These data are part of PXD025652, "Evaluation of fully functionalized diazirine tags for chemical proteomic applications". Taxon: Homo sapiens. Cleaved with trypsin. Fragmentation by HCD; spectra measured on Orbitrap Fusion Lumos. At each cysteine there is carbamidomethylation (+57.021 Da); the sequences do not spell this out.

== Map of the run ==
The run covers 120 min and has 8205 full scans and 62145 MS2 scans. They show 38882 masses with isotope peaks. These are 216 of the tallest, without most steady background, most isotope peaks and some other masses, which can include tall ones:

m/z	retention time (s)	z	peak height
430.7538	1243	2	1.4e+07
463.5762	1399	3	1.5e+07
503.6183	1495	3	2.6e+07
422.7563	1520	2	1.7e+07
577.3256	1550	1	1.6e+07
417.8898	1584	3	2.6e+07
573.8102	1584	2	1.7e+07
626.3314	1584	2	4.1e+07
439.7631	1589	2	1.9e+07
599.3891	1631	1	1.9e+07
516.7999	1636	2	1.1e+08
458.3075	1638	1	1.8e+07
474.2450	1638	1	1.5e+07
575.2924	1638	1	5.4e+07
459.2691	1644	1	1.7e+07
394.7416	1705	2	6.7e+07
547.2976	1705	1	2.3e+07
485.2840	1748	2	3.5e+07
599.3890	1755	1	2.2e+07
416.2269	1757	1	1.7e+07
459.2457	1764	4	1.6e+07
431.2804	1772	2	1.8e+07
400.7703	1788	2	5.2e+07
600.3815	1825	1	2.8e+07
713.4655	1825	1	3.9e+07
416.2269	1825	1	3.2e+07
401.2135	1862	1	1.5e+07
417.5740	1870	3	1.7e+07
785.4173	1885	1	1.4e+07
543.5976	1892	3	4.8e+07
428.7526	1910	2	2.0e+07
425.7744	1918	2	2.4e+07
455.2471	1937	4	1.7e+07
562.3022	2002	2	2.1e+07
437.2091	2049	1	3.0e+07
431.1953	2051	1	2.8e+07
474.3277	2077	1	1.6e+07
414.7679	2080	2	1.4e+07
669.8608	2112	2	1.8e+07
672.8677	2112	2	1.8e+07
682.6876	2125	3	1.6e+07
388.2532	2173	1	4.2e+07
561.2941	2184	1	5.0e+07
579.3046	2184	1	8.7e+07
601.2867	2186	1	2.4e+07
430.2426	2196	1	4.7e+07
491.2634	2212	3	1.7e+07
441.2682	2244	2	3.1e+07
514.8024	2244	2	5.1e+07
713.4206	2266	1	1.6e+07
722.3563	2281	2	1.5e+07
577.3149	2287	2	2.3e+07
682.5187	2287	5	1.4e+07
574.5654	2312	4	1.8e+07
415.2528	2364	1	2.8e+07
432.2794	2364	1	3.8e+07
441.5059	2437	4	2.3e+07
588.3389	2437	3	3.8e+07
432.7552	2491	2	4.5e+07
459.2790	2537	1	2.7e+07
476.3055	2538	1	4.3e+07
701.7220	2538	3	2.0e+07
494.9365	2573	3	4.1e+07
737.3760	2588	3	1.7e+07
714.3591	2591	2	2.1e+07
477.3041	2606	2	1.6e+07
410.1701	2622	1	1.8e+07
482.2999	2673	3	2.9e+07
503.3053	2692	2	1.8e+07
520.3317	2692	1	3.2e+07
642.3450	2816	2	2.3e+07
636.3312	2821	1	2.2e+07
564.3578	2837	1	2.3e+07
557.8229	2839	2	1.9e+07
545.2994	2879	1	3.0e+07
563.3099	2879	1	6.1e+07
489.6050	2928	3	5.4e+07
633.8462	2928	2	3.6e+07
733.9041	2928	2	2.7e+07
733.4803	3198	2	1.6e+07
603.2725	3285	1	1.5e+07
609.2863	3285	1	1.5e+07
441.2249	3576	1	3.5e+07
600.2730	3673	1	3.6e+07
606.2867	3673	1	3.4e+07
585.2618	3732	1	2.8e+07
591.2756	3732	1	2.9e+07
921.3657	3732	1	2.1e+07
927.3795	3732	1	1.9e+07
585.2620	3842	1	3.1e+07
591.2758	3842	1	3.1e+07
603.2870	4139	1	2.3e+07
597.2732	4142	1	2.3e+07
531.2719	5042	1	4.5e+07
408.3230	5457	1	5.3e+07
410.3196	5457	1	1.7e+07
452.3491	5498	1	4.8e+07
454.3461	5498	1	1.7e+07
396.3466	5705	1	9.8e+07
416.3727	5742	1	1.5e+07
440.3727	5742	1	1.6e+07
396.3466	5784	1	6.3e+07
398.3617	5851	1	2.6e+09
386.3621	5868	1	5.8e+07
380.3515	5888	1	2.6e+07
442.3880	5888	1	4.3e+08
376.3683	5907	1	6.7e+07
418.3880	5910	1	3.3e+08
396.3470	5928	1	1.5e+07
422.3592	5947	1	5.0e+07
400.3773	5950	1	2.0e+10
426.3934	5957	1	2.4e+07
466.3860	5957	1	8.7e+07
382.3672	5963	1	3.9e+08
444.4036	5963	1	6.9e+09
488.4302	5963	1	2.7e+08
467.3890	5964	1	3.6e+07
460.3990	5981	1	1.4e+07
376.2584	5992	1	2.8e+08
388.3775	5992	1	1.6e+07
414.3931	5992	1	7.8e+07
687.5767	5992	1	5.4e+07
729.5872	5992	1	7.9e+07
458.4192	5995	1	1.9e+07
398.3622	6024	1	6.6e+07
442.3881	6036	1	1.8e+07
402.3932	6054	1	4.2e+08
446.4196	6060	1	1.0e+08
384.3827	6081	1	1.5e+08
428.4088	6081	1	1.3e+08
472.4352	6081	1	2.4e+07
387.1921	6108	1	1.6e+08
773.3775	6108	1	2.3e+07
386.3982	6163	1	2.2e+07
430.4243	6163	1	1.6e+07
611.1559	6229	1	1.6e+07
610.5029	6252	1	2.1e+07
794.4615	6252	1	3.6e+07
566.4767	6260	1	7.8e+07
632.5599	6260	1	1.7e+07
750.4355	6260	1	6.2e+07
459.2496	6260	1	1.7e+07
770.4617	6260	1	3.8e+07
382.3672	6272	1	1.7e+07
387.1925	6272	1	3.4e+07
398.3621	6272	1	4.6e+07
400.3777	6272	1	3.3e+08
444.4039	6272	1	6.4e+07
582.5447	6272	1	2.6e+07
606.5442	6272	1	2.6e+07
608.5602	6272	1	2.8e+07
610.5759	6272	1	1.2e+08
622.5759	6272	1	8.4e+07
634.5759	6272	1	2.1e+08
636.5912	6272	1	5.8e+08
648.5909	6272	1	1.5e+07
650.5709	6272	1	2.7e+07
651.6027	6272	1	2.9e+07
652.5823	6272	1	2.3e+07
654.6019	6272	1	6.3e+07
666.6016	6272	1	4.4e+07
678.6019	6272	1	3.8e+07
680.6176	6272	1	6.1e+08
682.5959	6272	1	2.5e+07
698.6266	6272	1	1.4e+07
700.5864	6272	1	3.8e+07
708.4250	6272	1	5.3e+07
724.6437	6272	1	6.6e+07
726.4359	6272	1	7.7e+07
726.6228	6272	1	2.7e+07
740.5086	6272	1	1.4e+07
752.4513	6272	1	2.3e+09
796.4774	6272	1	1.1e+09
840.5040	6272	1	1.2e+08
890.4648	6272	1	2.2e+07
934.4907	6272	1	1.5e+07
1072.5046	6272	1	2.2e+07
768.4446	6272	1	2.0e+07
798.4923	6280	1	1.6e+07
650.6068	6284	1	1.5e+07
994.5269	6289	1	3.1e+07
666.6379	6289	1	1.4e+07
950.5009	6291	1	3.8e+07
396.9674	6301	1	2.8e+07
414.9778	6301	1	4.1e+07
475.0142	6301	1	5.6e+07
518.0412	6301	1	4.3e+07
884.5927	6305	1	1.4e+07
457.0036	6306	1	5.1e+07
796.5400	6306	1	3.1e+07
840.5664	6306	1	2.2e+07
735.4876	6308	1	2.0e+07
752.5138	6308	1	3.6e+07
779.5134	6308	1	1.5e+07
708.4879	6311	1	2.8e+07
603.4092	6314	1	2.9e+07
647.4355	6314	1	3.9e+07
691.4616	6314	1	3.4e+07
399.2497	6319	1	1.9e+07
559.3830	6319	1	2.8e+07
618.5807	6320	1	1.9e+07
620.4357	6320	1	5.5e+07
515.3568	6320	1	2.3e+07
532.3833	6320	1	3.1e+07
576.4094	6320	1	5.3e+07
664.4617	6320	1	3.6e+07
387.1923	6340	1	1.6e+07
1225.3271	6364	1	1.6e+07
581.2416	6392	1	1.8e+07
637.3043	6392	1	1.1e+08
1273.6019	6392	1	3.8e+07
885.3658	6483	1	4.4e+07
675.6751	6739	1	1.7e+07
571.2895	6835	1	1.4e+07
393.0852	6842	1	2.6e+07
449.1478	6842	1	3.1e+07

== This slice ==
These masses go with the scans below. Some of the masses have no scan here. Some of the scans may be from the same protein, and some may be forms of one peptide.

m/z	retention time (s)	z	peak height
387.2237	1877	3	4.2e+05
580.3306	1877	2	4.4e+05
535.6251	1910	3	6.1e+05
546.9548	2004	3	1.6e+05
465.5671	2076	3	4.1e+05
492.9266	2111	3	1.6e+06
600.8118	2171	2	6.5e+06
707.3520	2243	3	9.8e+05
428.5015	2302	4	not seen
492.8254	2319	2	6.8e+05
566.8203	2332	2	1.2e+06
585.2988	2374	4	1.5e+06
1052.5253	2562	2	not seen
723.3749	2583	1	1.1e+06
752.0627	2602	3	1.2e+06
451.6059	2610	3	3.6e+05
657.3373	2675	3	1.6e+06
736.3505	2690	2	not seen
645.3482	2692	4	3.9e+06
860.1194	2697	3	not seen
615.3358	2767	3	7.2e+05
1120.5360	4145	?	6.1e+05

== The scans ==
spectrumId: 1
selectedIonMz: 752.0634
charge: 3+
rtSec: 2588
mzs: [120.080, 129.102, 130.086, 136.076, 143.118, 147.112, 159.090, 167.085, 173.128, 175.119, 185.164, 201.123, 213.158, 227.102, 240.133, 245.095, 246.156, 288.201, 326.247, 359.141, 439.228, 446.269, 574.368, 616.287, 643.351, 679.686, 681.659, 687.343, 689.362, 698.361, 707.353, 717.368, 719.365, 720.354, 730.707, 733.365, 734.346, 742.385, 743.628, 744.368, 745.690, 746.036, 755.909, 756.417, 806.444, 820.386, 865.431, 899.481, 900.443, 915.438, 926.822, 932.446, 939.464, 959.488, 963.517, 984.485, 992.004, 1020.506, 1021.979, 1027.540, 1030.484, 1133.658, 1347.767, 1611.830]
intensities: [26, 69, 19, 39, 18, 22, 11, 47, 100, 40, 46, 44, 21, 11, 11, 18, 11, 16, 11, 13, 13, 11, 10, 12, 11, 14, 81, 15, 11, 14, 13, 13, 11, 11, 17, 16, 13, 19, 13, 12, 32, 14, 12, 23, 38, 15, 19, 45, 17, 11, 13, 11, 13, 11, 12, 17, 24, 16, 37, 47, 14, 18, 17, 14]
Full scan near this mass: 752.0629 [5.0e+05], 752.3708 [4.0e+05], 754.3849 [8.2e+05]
Match: TVAGGAWTYNTTSAVTVKSAIR [0.99]
Assignments:
- 175.119: y1 +R
- 288.201: y2 +I
- 446.269: y4 +SA
- 574.368: y5 +K
- 1347.767: y13
- 755.909: y14(2+) +Y
- 806.444: y15(2+) +T
- 899.481: y16(2+) +W
- 963.517: y18(2+) +GA
- 992.004: y19(2+) +G
- 1027.540: y20(2+) +A
- 201.123: b2 +TV
- 744.368: b8
- 439.228: b6-18
- 939.464: b19-18(2+)
- 173.128: a2
- 136.076: imm Y
- 159.090: imm W

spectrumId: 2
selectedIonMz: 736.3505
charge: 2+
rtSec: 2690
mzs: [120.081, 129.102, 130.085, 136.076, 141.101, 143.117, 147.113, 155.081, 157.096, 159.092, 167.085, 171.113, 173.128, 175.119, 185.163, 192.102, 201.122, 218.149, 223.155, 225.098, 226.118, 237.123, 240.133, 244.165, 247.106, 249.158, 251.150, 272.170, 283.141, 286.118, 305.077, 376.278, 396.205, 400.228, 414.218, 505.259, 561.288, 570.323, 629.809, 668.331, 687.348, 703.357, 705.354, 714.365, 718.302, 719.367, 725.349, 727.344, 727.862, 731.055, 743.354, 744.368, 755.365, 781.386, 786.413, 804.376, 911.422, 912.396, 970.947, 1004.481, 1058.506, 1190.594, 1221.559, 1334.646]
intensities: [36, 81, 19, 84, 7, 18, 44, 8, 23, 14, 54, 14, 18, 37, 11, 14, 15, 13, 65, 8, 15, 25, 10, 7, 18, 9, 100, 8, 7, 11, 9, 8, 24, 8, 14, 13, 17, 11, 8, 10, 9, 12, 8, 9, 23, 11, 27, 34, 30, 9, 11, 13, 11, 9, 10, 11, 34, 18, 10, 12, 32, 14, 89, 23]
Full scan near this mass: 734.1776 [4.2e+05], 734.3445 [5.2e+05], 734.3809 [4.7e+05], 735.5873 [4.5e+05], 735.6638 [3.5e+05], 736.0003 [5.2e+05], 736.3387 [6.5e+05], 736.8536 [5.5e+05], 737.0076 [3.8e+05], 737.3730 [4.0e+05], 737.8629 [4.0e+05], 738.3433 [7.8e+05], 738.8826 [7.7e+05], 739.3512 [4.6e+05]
Match: HLYFWGYSEAAK [0.99]
Assignments:
- 147.113: y1 +K
- 218.149: y2 +A
- 505.259: y5 +SEA
- 668.331: y6 +Y
- 725.349: y7 +G
- 911.422: y8 +W
- 1058.506: y9 +F
- 1221.559: y10 +Y
- 1334.646: y11 +L
- 251.150: b2 +HL
- 414.218: b3 +Y
- 561.288: b4 +F
- 804.376: b6 +WG
- 129.102: y1-18
- 130.085: y1-17
- 201.122: y2-17
- 396.205: b3-18
- 223.155: a2
- 727.344: p-18(2+)
- 120.081: imm F
- 136.076: imm Y
- 159.092: imm W

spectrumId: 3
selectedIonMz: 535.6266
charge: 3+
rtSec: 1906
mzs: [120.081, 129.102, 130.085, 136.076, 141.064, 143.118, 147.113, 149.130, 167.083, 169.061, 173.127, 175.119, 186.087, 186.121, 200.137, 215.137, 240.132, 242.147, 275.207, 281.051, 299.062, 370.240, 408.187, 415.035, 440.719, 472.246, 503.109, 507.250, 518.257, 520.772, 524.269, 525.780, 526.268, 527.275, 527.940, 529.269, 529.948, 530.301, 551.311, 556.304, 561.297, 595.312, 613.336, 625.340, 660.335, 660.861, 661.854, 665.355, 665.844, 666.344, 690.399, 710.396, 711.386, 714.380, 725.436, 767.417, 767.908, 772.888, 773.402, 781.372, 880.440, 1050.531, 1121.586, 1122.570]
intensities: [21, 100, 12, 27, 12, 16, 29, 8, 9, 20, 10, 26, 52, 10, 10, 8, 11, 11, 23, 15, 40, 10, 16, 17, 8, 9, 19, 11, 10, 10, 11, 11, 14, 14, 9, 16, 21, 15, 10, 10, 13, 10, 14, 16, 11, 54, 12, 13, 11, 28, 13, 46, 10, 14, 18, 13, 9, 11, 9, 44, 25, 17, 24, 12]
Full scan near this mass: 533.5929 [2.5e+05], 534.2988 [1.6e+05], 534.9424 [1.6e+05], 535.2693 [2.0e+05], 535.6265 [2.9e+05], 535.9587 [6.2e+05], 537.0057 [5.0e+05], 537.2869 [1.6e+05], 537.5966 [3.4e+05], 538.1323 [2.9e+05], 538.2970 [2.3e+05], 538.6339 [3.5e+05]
Match: ANVAKAGLVDDFEKK [0.99]
Assignments:
- 147.113: y1 +K
- 275.207: y2 +K
- 551.311: y4 +FE
- 666.344: y5 +D
- 781.372: y6 +D
- 880.440: y7 +V
- 440.719: y7(2+)
- 1050.531: y9 +GL
- 525.780: y9(2+)
- 1121.586: y10 +A
- 561.297: y10(2+)
- 625.340: y11(2+) +K
- 660.861: y12(2+) +A
- 710.396: y13(2+) +V
- 767.417: y14(2+) +N
- 186.087: b2 +AN
- 725.436: b8
- 665.844: b13(2+)
- 129.102: y1-18
- 130.085: y1-17
- 169.061: b2-17
- 595.312: b7-17
- 529.948: p-17(3+)
- 200.137: int AK
- 120.081: imm F

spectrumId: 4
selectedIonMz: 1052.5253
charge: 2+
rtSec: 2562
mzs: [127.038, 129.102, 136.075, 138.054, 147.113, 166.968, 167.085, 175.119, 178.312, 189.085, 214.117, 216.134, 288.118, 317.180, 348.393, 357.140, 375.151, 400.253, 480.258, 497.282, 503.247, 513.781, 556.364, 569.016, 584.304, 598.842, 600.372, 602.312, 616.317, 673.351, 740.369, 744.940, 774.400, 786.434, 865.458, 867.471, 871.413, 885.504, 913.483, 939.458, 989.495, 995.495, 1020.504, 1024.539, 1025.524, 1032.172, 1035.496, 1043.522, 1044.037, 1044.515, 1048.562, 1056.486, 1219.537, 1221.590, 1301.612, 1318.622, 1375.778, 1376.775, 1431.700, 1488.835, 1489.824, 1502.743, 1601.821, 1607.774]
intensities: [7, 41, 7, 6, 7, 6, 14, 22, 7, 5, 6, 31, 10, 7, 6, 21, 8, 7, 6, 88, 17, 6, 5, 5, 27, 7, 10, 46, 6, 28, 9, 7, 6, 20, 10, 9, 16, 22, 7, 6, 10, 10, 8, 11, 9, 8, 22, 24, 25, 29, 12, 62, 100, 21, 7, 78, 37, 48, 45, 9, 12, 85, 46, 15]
Match: DATSKVALVYGQMNEPPGAR [0.99]
Assignments:
- 175.119: y1 +R
- 497.282: y5
- 740.369: y7 +NE
- 871.413: y8 +M
- 1056.486: y10 +GQ
- 1219.537: y11 +Y
- 1318.622: y12 +V
- 1431.700: y13 +L
- 1502.743: y14 +A
- 1601.821: y15 +V
- 865.458: y16(2+) +K
- 288.118: b3 +DAT
- 375.151: b4 +S
- 503.247: b5 +K
- 602.312: b6 +V
- 673.351: b7 +A
- 786.434: b8 +L
- 885.504: b9 +V
- 1048.562: b10 +Y
- 1607.774: b15
- 480.258: y5-17
- 357.140: b4-18
- 584.304: b6-18
- 1043.522: p-18(2+)
- 216.134: int SK
- 317.180: int TSK
- 136.075: imm Y

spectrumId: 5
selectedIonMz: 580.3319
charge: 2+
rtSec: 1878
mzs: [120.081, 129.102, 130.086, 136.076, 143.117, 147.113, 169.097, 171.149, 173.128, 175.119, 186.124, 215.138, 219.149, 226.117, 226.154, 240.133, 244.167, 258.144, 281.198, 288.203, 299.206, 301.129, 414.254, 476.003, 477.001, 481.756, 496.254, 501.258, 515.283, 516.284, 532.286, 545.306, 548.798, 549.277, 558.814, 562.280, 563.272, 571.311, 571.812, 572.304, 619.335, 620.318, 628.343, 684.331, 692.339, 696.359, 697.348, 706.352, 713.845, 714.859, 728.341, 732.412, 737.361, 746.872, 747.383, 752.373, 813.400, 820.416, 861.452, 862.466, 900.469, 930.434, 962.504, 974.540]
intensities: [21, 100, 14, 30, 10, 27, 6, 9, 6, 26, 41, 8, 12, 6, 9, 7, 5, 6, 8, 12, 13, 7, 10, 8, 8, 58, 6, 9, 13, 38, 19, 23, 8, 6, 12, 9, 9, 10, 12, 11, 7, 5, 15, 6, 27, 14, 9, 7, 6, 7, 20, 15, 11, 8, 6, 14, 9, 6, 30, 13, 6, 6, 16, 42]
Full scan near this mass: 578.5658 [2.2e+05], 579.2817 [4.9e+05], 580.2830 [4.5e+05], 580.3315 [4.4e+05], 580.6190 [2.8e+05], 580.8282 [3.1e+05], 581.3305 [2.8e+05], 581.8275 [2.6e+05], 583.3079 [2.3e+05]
Match: GKIELEETIK [0.99]
Assignments:
- 147.113: y1 +K
- 619.335: y5
- 732.412: y6 +L
- 861.452: y7 +E
- 974.540: y8 +I
- 186.124: b2 +GK
- 299.206: b3 +I
- 900.469: b8
- 129.102: y1-18
- 130.086: y1-17
- 169.097: b2-17
- 281.198: b3-18
- 571.812: p-17(2+)

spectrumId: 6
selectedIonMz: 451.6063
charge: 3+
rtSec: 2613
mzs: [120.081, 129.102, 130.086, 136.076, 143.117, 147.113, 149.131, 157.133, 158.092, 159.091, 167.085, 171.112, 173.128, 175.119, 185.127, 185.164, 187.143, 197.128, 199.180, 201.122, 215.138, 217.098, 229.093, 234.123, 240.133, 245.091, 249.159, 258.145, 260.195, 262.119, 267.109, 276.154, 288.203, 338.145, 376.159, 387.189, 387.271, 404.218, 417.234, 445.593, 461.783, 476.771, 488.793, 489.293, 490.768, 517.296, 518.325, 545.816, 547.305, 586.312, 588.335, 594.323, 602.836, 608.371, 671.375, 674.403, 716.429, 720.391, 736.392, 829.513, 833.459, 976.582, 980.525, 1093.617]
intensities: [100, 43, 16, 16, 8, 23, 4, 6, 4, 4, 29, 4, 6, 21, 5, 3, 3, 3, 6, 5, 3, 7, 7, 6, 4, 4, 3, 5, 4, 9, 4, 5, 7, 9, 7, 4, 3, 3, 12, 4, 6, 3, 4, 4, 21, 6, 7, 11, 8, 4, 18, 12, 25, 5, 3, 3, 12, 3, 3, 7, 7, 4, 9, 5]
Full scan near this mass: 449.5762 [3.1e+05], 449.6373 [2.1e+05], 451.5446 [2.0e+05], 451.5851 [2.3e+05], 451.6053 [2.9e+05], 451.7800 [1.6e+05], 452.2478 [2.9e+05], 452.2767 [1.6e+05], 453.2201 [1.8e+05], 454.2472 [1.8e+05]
Match: HSRPEIIFLLK [0.99]
Assignments:
- 147.113: y1 +K
- 260.195: y2 +L
- 187.143: y3(2+) +L
- 608.371: y10(2+)
- 833.459: b7
- 417.234: b7(2+)
- 980.525: b8 +F
- 490.768: b8(2+)
- 1093.617: b9 +L
- 547.305: b9(2+)
- 129.102: y1-18
- 130.086: y1-17
- 120.081: imm F
Likely co-fragmented peptide: FNNFLKALQEK [z=3] - b2 262.119, y2 276.154, b3 376.159, y4 517.296, y5 588.335, y6 716.429, y7 829.513, y8 976.582

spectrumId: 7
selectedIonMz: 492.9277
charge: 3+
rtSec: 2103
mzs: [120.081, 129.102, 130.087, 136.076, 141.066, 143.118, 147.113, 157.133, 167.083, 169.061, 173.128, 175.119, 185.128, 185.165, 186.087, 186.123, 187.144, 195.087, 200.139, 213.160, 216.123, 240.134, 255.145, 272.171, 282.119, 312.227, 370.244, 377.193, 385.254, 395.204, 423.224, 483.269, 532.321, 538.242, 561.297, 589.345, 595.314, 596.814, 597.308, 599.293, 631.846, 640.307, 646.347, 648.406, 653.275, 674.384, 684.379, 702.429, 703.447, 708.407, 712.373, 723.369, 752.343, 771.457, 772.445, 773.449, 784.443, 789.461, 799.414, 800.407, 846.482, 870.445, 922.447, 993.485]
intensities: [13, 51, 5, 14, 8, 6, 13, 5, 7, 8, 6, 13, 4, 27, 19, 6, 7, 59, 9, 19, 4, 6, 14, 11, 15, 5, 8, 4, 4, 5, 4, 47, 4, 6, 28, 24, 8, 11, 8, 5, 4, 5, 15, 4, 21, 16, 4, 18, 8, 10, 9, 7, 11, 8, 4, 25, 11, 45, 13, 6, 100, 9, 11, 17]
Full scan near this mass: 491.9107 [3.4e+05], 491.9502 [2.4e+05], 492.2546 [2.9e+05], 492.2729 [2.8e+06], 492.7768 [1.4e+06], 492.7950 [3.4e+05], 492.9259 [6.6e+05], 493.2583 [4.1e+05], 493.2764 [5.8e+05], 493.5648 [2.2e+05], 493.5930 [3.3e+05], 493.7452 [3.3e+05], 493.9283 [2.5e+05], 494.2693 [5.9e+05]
Relative to scan 3, this peptide measures about 128.10 Da lighter. Recurring here: scan 3's b2 and y1. Shifted by that mass: scan 3's y4 to 423.224 (y3 here), y5 to 538.242 (y4 here), y6 to 653.275 (y5 here), y7 to 752.343 (y6 here), y9 to 922.447 (y8 here).
Match: ANVAKAGLVDDFEK [0.99]
Assignments:
- 147.113: y1 +K
- 423.224: y3 +FE
- 538.242: y4 +D
- 653.275: y5 +D
- 752.343: y6 +V
- 922.447: y8 +GL
- 993.485: y9 +A
- 561.297: y10(2+) +K
- 596.814: y11(2+) +A
- 646.347: y12(2+) +V
- 186.087: b2 +AN
- 129.102: y1-18
- 130.087: y1-17
- 169.061: b2-17
- 595.314: b7-17
- 708.407: b8-17
- 370.244: int VAKA
- 120.081: imm F
Likely co-fragmented peptide: HGSLGFLPR [z=2] - y1 175.119, b2 195.087, y2 272.171, b3 282.119, y3 385.254, b4 395.204, y4 532.321, y5 589.345, b6 599.293, y6 702.429, b7 712.373, y7 789.461, y8 846.482

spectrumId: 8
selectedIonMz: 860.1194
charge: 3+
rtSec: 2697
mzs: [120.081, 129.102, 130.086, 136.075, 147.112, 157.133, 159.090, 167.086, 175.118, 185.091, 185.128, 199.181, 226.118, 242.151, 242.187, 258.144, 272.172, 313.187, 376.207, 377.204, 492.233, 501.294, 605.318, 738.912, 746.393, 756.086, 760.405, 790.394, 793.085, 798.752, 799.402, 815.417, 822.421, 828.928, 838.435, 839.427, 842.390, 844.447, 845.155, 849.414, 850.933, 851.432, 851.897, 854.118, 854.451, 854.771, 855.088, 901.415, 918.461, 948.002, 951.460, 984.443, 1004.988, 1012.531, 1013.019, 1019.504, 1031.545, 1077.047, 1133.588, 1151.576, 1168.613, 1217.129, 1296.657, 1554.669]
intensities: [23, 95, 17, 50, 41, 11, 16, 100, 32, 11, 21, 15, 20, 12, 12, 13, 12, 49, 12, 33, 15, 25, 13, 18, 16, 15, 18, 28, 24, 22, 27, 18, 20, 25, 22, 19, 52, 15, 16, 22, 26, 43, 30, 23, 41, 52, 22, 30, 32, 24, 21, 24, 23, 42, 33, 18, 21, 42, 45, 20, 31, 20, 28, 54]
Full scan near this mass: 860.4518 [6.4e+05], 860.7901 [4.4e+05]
Match: LAQLEEAKQASIQHIQNAIDTEK [0.99]
Assignments:
- 147.112: y1 +K
- 377.204: y3 +TE
- 492.233: y4 +D
- 605.318: y5 +I
- 790.394: y7 +NA
- 918.461: y8 +Q
- 1031.545: y9 +I
- 1168.613: y10 +H
- 1296.657: y11 +Q
- 948.002: y17(2+)
- 1012.531: y18(2+) +E
- 1077.047: y19(2+) +E
- 1133.588: y20(2+) +L
- 798.752: y21(3+) +Q
- 185.128: b2 +LA
- 313.187: b3 +Q
- 129.102: y1-18
- 130.086: y1-17
- 258.144: y2-18
- 901.415: y8-17
- 1151.576: y10-17
- 839.427: y15-18(2+)
- 157.133: a2
- 854.118: p-18(3+)
- 854.451: p-17(3+)

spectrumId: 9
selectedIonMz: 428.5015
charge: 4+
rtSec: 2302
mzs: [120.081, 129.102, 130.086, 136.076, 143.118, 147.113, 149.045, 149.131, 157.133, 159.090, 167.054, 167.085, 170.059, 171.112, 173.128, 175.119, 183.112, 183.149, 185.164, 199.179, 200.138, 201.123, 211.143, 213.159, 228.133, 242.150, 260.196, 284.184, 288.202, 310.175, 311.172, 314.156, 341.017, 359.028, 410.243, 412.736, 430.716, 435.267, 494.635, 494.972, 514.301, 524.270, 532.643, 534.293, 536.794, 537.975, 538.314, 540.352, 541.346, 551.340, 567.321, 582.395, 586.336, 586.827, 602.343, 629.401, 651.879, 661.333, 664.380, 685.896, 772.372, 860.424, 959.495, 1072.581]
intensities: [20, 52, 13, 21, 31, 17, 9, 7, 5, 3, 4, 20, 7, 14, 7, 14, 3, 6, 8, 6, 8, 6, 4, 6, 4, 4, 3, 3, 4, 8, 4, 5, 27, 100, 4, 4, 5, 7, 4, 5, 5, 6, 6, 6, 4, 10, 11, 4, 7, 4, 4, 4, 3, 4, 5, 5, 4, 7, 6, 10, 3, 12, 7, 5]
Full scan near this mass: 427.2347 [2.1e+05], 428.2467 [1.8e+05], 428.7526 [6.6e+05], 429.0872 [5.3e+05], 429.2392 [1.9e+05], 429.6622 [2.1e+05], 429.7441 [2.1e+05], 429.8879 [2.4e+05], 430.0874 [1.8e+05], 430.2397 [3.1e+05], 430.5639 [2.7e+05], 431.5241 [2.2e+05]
Match: VAGIAKVLVAQHDVYK [0.99]
Assignments:
- 147.113: y1 +K
- 310.175: y2 +Y
- 524.270: y4 +DV
- 661.333: y5 +H
- 860.424: y7 +AQ
- 430.716: y7(2+)
- 959.495: y8 +V
- 1072.581: y9 +L
- 536.794: y9(2+)
- 586.336: y10(2+) +V
- 685.896: y12(2+) +AK
- 514.301: y14(3+) +GI
- 537.975: y15(3+) +A
- 171.112: b2 +VA
- 228.133: b3 +G
- 540.352: b6 +IAK
- 651.879: b13(2+)
- 129.102: y1-18
- 130.086: y1-17
- 772.372: y6-17
- 143.118: a2
- 200.138: a3
- 242.150: int AGI
- 136.076: imm Y
- 538.314: y15(3+) 13C

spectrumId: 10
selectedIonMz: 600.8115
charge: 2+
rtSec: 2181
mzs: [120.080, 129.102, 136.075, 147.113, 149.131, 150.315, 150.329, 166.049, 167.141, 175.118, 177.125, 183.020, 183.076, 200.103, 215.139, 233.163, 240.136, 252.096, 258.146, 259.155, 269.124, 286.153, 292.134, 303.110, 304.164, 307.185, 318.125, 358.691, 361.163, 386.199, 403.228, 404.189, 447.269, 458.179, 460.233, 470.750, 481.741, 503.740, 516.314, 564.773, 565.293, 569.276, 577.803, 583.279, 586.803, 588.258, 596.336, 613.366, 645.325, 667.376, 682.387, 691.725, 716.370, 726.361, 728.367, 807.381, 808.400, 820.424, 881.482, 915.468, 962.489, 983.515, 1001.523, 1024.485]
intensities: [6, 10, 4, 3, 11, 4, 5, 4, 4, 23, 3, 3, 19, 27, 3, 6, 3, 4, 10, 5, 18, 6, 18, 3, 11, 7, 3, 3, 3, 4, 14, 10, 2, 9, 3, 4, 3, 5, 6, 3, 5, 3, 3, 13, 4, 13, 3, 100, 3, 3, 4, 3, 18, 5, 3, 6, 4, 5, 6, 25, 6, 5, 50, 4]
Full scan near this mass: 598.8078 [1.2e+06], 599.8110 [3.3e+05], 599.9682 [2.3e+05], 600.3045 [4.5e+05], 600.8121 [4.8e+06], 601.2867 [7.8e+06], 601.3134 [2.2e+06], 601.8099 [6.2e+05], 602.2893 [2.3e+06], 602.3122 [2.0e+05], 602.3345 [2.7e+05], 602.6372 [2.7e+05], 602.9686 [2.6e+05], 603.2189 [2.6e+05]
Match: unidentified

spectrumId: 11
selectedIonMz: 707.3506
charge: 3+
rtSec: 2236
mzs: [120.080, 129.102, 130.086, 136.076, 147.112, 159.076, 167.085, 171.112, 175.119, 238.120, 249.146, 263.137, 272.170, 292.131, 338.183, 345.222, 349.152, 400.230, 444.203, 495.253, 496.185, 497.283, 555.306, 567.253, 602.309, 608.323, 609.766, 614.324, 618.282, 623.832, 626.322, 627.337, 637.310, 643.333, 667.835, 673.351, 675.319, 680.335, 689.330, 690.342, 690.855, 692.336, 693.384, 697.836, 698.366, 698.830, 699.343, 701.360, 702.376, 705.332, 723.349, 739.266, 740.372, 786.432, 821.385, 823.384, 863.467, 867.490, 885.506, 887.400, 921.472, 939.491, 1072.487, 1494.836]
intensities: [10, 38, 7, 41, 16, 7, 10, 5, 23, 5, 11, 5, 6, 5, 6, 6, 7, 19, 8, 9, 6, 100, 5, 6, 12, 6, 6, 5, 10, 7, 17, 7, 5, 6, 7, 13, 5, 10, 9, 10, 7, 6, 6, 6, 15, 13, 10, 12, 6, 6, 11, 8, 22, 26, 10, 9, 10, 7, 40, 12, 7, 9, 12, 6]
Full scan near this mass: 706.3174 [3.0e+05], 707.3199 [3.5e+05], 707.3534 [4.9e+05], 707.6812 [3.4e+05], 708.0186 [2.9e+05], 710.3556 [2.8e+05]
Relative to scan 4, this peptide measures about 15.99 Da heavier. Recurring here: scan 4's b6, b7, b8, b9, y1, y5 and y7. Shifted by that mass: scan 4's y8 to 887.400, y10 to 1072.487.
Match: DATSKVALVYGQM[Oxidation]NEPPGAR [0.99]
Assignments:
- 175.119: y1 +R
- 400.230: y4 +PGA
- 497.283: y5 +P
- 249.146: y5(2+)
- 626.322: y6 +E
- 740.372: y7 +N
- 887.400: y8 +M[Oxidation]
- 444.203: y8(2+)
- 1072.487: y10 +GQ
- 618.282: y11(2+) +Y
- 602.309: b6
- 673.351: b7 +A
- 786.432: b8 +L
- 885.506: b9 +V
- 690.855: b13(2+)
- 608.323: y6-18
- 723.349: y7-17
- 609.766: y11-17(2+)
- 867.490: b9-18
- 159.076: a2
- 701.360: p-18(3+)
- 171.112: int VA
- 263.137: int VY
- 349.152: int YGQ
- 496.185: int YGQM[Oxidation]
- 136.076: imm Y

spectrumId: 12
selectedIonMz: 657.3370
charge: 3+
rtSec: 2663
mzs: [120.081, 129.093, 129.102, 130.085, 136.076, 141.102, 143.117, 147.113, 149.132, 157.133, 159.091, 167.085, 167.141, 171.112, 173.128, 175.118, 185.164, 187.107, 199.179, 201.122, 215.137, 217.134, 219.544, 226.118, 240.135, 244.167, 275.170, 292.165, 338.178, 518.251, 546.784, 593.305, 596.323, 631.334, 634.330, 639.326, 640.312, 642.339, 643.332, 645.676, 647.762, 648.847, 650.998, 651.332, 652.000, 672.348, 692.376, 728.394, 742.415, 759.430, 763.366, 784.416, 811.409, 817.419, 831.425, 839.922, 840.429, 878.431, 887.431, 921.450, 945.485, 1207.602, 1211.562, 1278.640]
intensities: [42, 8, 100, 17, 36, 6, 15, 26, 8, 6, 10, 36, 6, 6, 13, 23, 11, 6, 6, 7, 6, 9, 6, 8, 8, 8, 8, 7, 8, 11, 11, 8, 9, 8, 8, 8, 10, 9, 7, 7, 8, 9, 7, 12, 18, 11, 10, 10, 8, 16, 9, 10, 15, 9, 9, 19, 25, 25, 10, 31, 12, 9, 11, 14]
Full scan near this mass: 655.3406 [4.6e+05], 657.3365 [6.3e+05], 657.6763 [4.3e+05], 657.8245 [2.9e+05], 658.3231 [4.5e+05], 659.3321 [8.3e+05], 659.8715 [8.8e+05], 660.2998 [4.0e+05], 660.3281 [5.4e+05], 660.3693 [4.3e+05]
Match: KYGPFVADFADKLNEQK [0.99]
Assignments:
- 147.113: y1 +K
- 275.170: y2 +Q
- 518.251: y4 +NE
- 631.334: y5 +L
- 759.430: y6 +K
- 945.485: y8 +AD
- 546.784: y9(2+) +F
- 1207.602: y10 +D
- 1278.640: y11 +A
- 811.409: y14(2+) +PFV
- 839.922: y15(2+) +G
- 921.450: y16(2+) +Y
- 292.165: b2 +KY
- 593.305: b5 +GPF
- 692.376: b6 +V
- 878.431: b8 +AD
- 1211.562: b11 +FAD
- 129.102: y1-18
- 130.085: y1-17
- 742.415: y6-17
- 831.425: y15-17(2+)
- 338.178: b6-17(2+)
- 651.332: p-18(3+)
- 143.117: int VA-28
- 171.112: int VA
- 120.081: imm F
- 136.076: imm Y
- 840.429: y15(2+) 13C

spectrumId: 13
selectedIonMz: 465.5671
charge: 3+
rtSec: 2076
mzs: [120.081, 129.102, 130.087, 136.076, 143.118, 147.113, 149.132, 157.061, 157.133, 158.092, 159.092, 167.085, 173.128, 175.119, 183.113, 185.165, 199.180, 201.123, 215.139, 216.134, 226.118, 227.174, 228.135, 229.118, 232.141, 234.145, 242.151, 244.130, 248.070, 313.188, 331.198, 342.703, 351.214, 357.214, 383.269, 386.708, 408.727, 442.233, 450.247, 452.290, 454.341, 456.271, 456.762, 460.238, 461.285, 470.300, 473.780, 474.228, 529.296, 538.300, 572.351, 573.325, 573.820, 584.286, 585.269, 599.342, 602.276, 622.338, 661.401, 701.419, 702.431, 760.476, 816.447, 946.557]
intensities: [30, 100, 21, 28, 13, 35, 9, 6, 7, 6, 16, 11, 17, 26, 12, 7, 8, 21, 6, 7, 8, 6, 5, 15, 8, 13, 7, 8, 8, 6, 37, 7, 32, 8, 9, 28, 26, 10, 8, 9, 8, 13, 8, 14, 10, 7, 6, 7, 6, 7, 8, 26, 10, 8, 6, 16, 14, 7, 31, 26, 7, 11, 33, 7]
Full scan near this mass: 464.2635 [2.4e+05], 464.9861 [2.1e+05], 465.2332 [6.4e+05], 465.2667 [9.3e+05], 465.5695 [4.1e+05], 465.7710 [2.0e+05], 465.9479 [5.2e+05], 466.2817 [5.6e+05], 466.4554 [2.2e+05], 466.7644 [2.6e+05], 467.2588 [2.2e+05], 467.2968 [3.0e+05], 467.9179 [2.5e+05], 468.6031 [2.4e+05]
Match: SCAEWVSLSKAR selected as M+1 [0.99]
Assignments:
- 175.119: y1 +R
- 461.285: y4 +SKA
- 661.401: y6 +SL
- 760.476: y7 +V
- 946.557: y8 +W
- 473.780: y8(2+)
- 538.300: y9(2+) +E
- 573.820: y10(2+) +A
- 248.070: b2 +SC
- 158.092: y1-17
- 529.296: y9-18(2+)
- 159.092: imm W

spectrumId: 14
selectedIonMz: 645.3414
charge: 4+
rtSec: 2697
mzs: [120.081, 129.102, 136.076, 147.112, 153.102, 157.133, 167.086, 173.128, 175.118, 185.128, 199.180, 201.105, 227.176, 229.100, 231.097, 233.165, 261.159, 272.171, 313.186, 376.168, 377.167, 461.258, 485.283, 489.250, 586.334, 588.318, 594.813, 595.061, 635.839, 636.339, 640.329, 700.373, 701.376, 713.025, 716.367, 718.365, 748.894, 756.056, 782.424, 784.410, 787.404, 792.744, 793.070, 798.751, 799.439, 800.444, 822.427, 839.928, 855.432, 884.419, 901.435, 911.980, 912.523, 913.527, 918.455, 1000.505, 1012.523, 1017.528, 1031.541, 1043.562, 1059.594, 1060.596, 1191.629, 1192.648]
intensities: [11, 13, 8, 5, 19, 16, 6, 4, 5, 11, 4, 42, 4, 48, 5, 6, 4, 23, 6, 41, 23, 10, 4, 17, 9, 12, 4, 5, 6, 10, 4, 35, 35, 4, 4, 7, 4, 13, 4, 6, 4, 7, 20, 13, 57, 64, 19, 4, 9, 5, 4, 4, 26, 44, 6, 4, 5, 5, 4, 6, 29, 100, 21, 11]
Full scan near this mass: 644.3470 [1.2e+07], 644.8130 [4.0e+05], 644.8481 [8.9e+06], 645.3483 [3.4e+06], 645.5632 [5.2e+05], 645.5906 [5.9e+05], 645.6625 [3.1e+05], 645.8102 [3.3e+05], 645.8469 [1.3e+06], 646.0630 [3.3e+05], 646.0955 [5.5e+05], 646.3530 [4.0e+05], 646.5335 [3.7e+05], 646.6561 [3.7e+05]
Same neutral mass as scan 8, in a different charge state and at about the same time. Shared peaks include scan 8's b2, b3, y1, y8, y9, y18(2+) and y21(3+).
Match: LAQLEEAKQASIQHIQNAIDTEK [0.90]
Assignments:
- 147.112: y1 +K
- 918.455: y8
- 1031.541: y9 +I
- 748.894: y13(2+)
- 784.410: y14(2+) +A
- 1012.523: y18(2+)
- 718.365: y19(3+) +E
- 756.056: y20(3+) +L
- 798.751: y21(3+) +Q
- 822.427: y22(3+) +A
- 185.128: b2 +LA
- 313.186: b3 +Q
- 129.102: y1-18
- 901.435: y8-17
- 640.329: y11-17(2+)
- 839.928: y15-17(2+)
- 157.133: a2
Likely co-fragmented peptide: PMFIVNTNVPR [z=2] - y1 175.118, b2 229.100, y2 272.171, b3 376.168, y4 485.283, b4 489.250, y5 586.334, b5 588.318, y6 700.373, y7 799.439, y8 912.523, y9 1059.594

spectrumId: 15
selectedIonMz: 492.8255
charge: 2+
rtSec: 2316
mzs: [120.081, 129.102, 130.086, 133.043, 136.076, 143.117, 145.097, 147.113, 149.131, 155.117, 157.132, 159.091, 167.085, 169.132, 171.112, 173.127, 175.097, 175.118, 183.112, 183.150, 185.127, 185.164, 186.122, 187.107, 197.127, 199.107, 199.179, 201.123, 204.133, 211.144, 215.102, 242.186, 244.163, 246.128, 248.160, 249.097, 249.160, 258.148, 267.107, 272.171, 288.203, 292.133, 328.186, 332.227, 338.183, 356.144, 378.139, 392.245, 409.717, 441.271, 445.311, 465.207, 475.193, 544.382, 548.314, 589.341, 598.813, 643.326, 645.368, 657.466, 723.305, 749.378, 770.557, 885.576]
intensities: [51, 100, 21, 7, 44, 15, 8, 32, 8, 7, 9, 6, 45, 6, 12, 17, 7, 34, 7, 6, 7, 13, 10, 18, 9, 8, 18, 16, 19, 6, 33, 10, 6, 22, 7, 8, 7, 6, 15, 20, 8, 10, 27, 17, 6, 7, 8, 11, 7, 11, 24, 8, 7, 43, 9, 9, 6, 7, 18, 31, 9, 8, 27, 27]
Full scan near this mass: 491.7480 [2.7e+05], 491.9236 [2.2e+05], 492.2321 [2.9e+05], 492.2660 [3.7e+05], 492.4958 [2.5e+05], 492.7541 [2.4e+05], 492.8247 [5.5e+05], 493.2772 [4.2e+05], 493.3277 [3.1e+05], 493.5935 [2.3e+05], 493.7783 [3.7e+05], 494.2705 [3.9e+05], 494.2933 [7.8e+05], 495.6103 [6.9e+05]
Match: VDLLVIKGK [0.99]
Assignments:
- 147.113: y1 +K
- 204.133: y2 +G
- 332.227: y3 +K
- 445.311: y4 +I
- 544.382: y5 +V
- 657.466: y6 +L
- 885.576: y8 +DL
- 215.102: b2 +VD
- 328.186: b3 +L
- 441.271: b4 +L
- 129.102: y1-18
- 130.086: y1-17
- 186.122: y2-18
- 187.107: a2

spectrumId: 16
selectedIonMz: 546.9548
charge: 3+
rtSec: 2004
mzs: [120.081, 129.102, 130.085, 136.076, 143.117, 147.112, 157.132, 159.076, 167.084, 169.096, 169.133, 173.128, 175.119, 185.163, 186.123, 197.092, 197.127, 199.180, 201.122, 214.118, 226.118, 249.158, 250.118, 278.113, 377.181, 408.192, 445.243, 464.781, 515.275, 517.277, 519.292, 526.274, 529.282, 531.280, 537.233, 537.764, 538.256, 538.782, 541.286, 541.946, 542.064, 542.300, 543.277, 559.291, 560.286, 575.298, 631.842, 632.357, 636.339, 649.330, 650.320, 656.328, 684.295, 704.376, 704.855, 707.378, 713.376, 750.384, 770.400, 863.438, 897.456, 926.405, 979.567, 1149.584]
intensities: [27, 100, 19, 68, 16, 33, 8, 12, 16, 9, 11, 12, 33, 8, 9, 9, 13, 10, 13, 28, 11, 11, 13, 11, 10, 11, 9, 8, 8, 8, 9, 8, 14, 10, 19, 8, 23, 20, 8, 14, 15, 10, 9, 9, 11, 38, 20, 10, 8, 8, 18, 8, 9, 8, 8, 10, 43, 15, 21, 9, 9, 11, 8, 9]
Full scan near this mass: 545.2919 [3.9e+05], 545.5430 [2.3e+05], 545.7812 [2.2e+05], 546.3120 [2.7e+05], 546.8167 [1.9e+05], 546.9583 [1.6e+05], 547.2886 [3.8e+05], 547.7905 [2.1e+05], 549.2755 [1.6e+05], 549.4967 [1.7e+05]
Match: VNYIGTKNVIETCK [0.99]
Assignments:
- 147.112: y1 +K
- 408.192: y3 +TC
- 537.233: y4 +E
- 650.320: y5 +I
- 863.438: y7 +NV
- 1149.584: y10 +GTK
- 575.298: y10(2+)
- 631.842: y11(2+) +I
- 713.376: y12(2+) +Y
- 770.400: y13(2+) +N
- 214.118: b2 +VN
- 377.181: b3 +Y
- 129.102: y1-18
- 130.085: y1-17
- 704.376: y12-18(2+)
- 704.855: y12-17(2+)
- 197.092: b2-17
- 529.282: b5-18
- 186.123: a2
- 541.286: p-17(3+)
- 136.076: imm Y

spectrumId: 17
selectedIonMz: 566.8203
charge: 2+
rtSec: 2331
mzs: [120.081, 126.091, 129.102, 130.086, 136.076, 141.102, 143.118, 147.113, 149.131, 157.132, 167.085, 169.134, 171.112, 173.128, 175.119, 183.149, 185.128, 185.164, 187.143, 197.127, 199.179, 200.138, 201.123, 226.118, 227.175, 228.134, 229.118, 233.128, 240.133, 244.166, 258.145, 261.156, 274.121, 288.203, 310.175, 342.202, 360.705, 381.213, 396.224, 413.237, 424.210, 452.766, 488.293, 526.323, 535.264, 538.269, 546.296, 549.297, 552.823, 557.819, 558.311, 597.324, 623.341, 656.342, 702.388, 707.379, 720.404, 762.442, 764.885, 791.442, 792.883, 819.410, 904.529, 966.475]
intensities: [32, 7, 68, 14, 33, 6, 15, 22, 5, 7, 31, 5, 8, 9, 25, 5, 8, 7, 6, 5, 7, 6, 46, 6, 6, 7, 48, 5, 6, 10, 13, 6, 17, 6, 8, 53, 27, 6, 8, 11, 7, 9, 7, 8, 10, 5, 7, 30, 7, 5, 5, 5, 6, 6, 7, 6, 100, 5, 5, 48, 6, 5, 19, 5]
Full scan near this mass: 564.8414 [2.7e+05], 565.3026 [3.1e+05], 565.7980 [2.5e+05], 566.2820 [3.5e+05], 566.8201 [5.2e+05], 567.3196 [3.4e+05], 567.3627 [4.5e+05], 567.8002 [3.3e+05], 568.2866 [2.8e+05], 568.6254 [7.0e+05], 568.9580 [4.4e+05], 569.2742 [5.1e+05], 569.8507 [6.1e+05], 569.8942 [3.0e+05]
Match: DLLAPYAKGGK [0.99]
Assignments:
- 147.113: y1 +K
- 261.156: y3 +GG
- 720.404: y7
- 360.705: y7(2+)
- 791.442: y8 +A
- 396.224: y8(2+)
- 904.529: y9 +L
- 452.766: y9(2+)
- 229.118: b2 +DL
- 342.202: b3 +L
- 413.237: b4 +A
- 129.102: y1-18
- 130.086: y1-17
- 201.123: a2
- 557.819: p-18(2+)
- 558.311: p-17(2+)
- 157.132: int LA-28
- 185.128: int LA
- 199.179: int LL-28
- 200.138: int AK
- 227.175: int LL
- 136.076: imm Y

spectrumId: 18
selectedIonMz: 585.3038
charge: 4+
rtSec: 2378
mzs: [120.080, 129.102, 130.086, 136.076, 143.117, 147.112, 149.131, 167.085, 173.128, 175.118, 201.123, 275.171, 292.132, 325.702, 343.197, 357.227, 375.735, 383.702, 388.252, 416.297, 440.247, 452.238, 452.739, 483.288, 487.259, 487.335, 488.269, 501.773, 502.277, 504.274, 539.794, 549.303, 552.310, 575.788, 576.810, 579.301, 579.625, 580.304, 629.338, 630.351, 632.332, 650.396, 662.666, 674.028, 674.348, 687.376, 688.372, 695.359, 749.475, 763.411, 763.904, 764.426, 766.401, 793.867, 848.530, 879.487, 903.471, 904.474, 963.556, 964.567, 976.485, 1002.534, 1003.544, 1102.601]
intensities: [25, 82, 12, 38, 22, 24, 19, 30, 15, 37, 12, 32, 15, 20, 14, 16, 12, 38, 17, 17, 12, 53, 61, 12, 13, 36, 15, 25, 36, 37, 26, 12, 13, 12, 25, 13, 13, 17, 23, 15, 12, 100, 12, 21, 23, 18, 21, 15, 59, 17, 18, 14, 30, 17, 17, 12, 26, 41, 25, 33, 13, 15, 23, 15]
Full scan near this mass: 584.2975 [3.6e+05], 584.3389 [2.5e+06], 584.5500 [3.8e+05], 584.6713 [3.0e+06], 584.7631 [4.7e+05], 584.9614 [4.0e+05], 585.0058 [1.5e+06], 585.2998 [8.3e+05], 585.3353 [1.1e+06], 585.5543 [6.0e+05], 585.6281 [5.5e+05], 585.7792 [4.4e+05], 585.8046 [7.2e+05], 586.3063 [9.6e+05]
Match: DVNCSVM[Oxidation]GPQEKKVVVYLQK selected as M+1 [0.65]
Assignments:
- 147.112: y1 +K
- 275.171: y2 +Q
- 388.252: y3 +L
- 650.396: y5 +VY
- 325.702: y5(2+)
- 848.530: y7 +VV
- 129.102: y1-18
- 130.086: y1-17
- 1102.601: y19-18(2+)
- 136.076: imm Y

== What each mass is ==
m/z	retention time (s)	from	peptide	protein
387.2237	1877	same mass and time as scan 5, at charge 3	GKIELEETIK	NDUFA6
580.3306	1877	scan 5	GKIELEETIK	NDUFA6
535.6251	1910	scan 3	ANVAKAGLVDDFEKK	ATP5PD
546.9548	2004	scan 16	VNYIGTKNVIETCK	NSDHL
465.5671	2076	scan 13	SCAEWVSLSKAR selected as M+1	ATP5PD
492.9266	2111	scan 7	ANVAKAGLVDDFEK	ATP5PD
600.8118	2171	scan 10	no label	-
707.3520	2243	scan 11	DATSKVALVYGQM[Oxidation]NEPPGAR	ATP5F1B
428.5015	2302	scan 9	VAGIAKVLVAQHDVYK	ETFA
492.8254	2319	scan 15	VDLLVIKGK	NDUFA6
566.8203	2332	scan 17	DLLAPYAKGGK	ATP5F1B
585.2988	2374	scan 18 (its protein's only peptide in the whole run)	DVNCSVM[Oxidation]GPQEKKVVVYLQK selected as M+1 (uncertain)	CTSC, if the peptide is right (rests on one peptide)
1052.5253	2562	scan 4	DATSKVALVYGQMNEPPGAR	ATP5F1B
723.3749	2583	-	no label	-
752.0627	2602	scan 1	TVAGGAWTYNTTSAVTVKSAIR	RPL37A
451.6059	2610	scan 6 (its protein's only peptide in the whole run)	HSRPEIIFLLK	DSCC1 (rests on one peptide)
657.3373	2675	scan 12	KYGPFVADFADKLNEQK	ATP5PB
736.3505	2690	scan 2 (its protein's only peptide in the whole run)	HLYFWGYSEAAK	MGST2 (rests on one peptide)
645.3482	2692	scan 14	LAQLEEAKQASIQHIQNAIDTEK	ATP5PB
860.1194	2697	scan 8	LAQLEEAKQASIQHIQNAIDTEK	ATP5PB
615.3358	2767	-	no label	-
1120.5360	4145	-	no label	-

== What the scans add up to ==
- Scans 3, 7 and 13: 3 peptides of ATP synthase peripheral stalk subunit d, mitochondrial (ATP5PD, O75947). These scans cover residues 59-73 and 100-111 of its 161 residues.
- Scans 4, 11 and 17: 2 peptides of ATP synthase F(1) complex subunit beta, mitochondrial (ATP5F1B, P06576). These scans cover residues 191-201 and 260-279 of its 529 residues.
- Scans 5 and 15: 2 peptides of NADH dehydrogenase [ubiquinone] 1 alpha subcomplex subunit 6 (NDUFA6, P56556). These scans cover residues 79-95 of its 128 residues.
- Scans 8, 12 and 14: 2 peptides of ATP synthase peripheral stalk subunit b, mitochondrial (ATP5PB, P24539). These scans cover residues 115-154 of its 256 residues.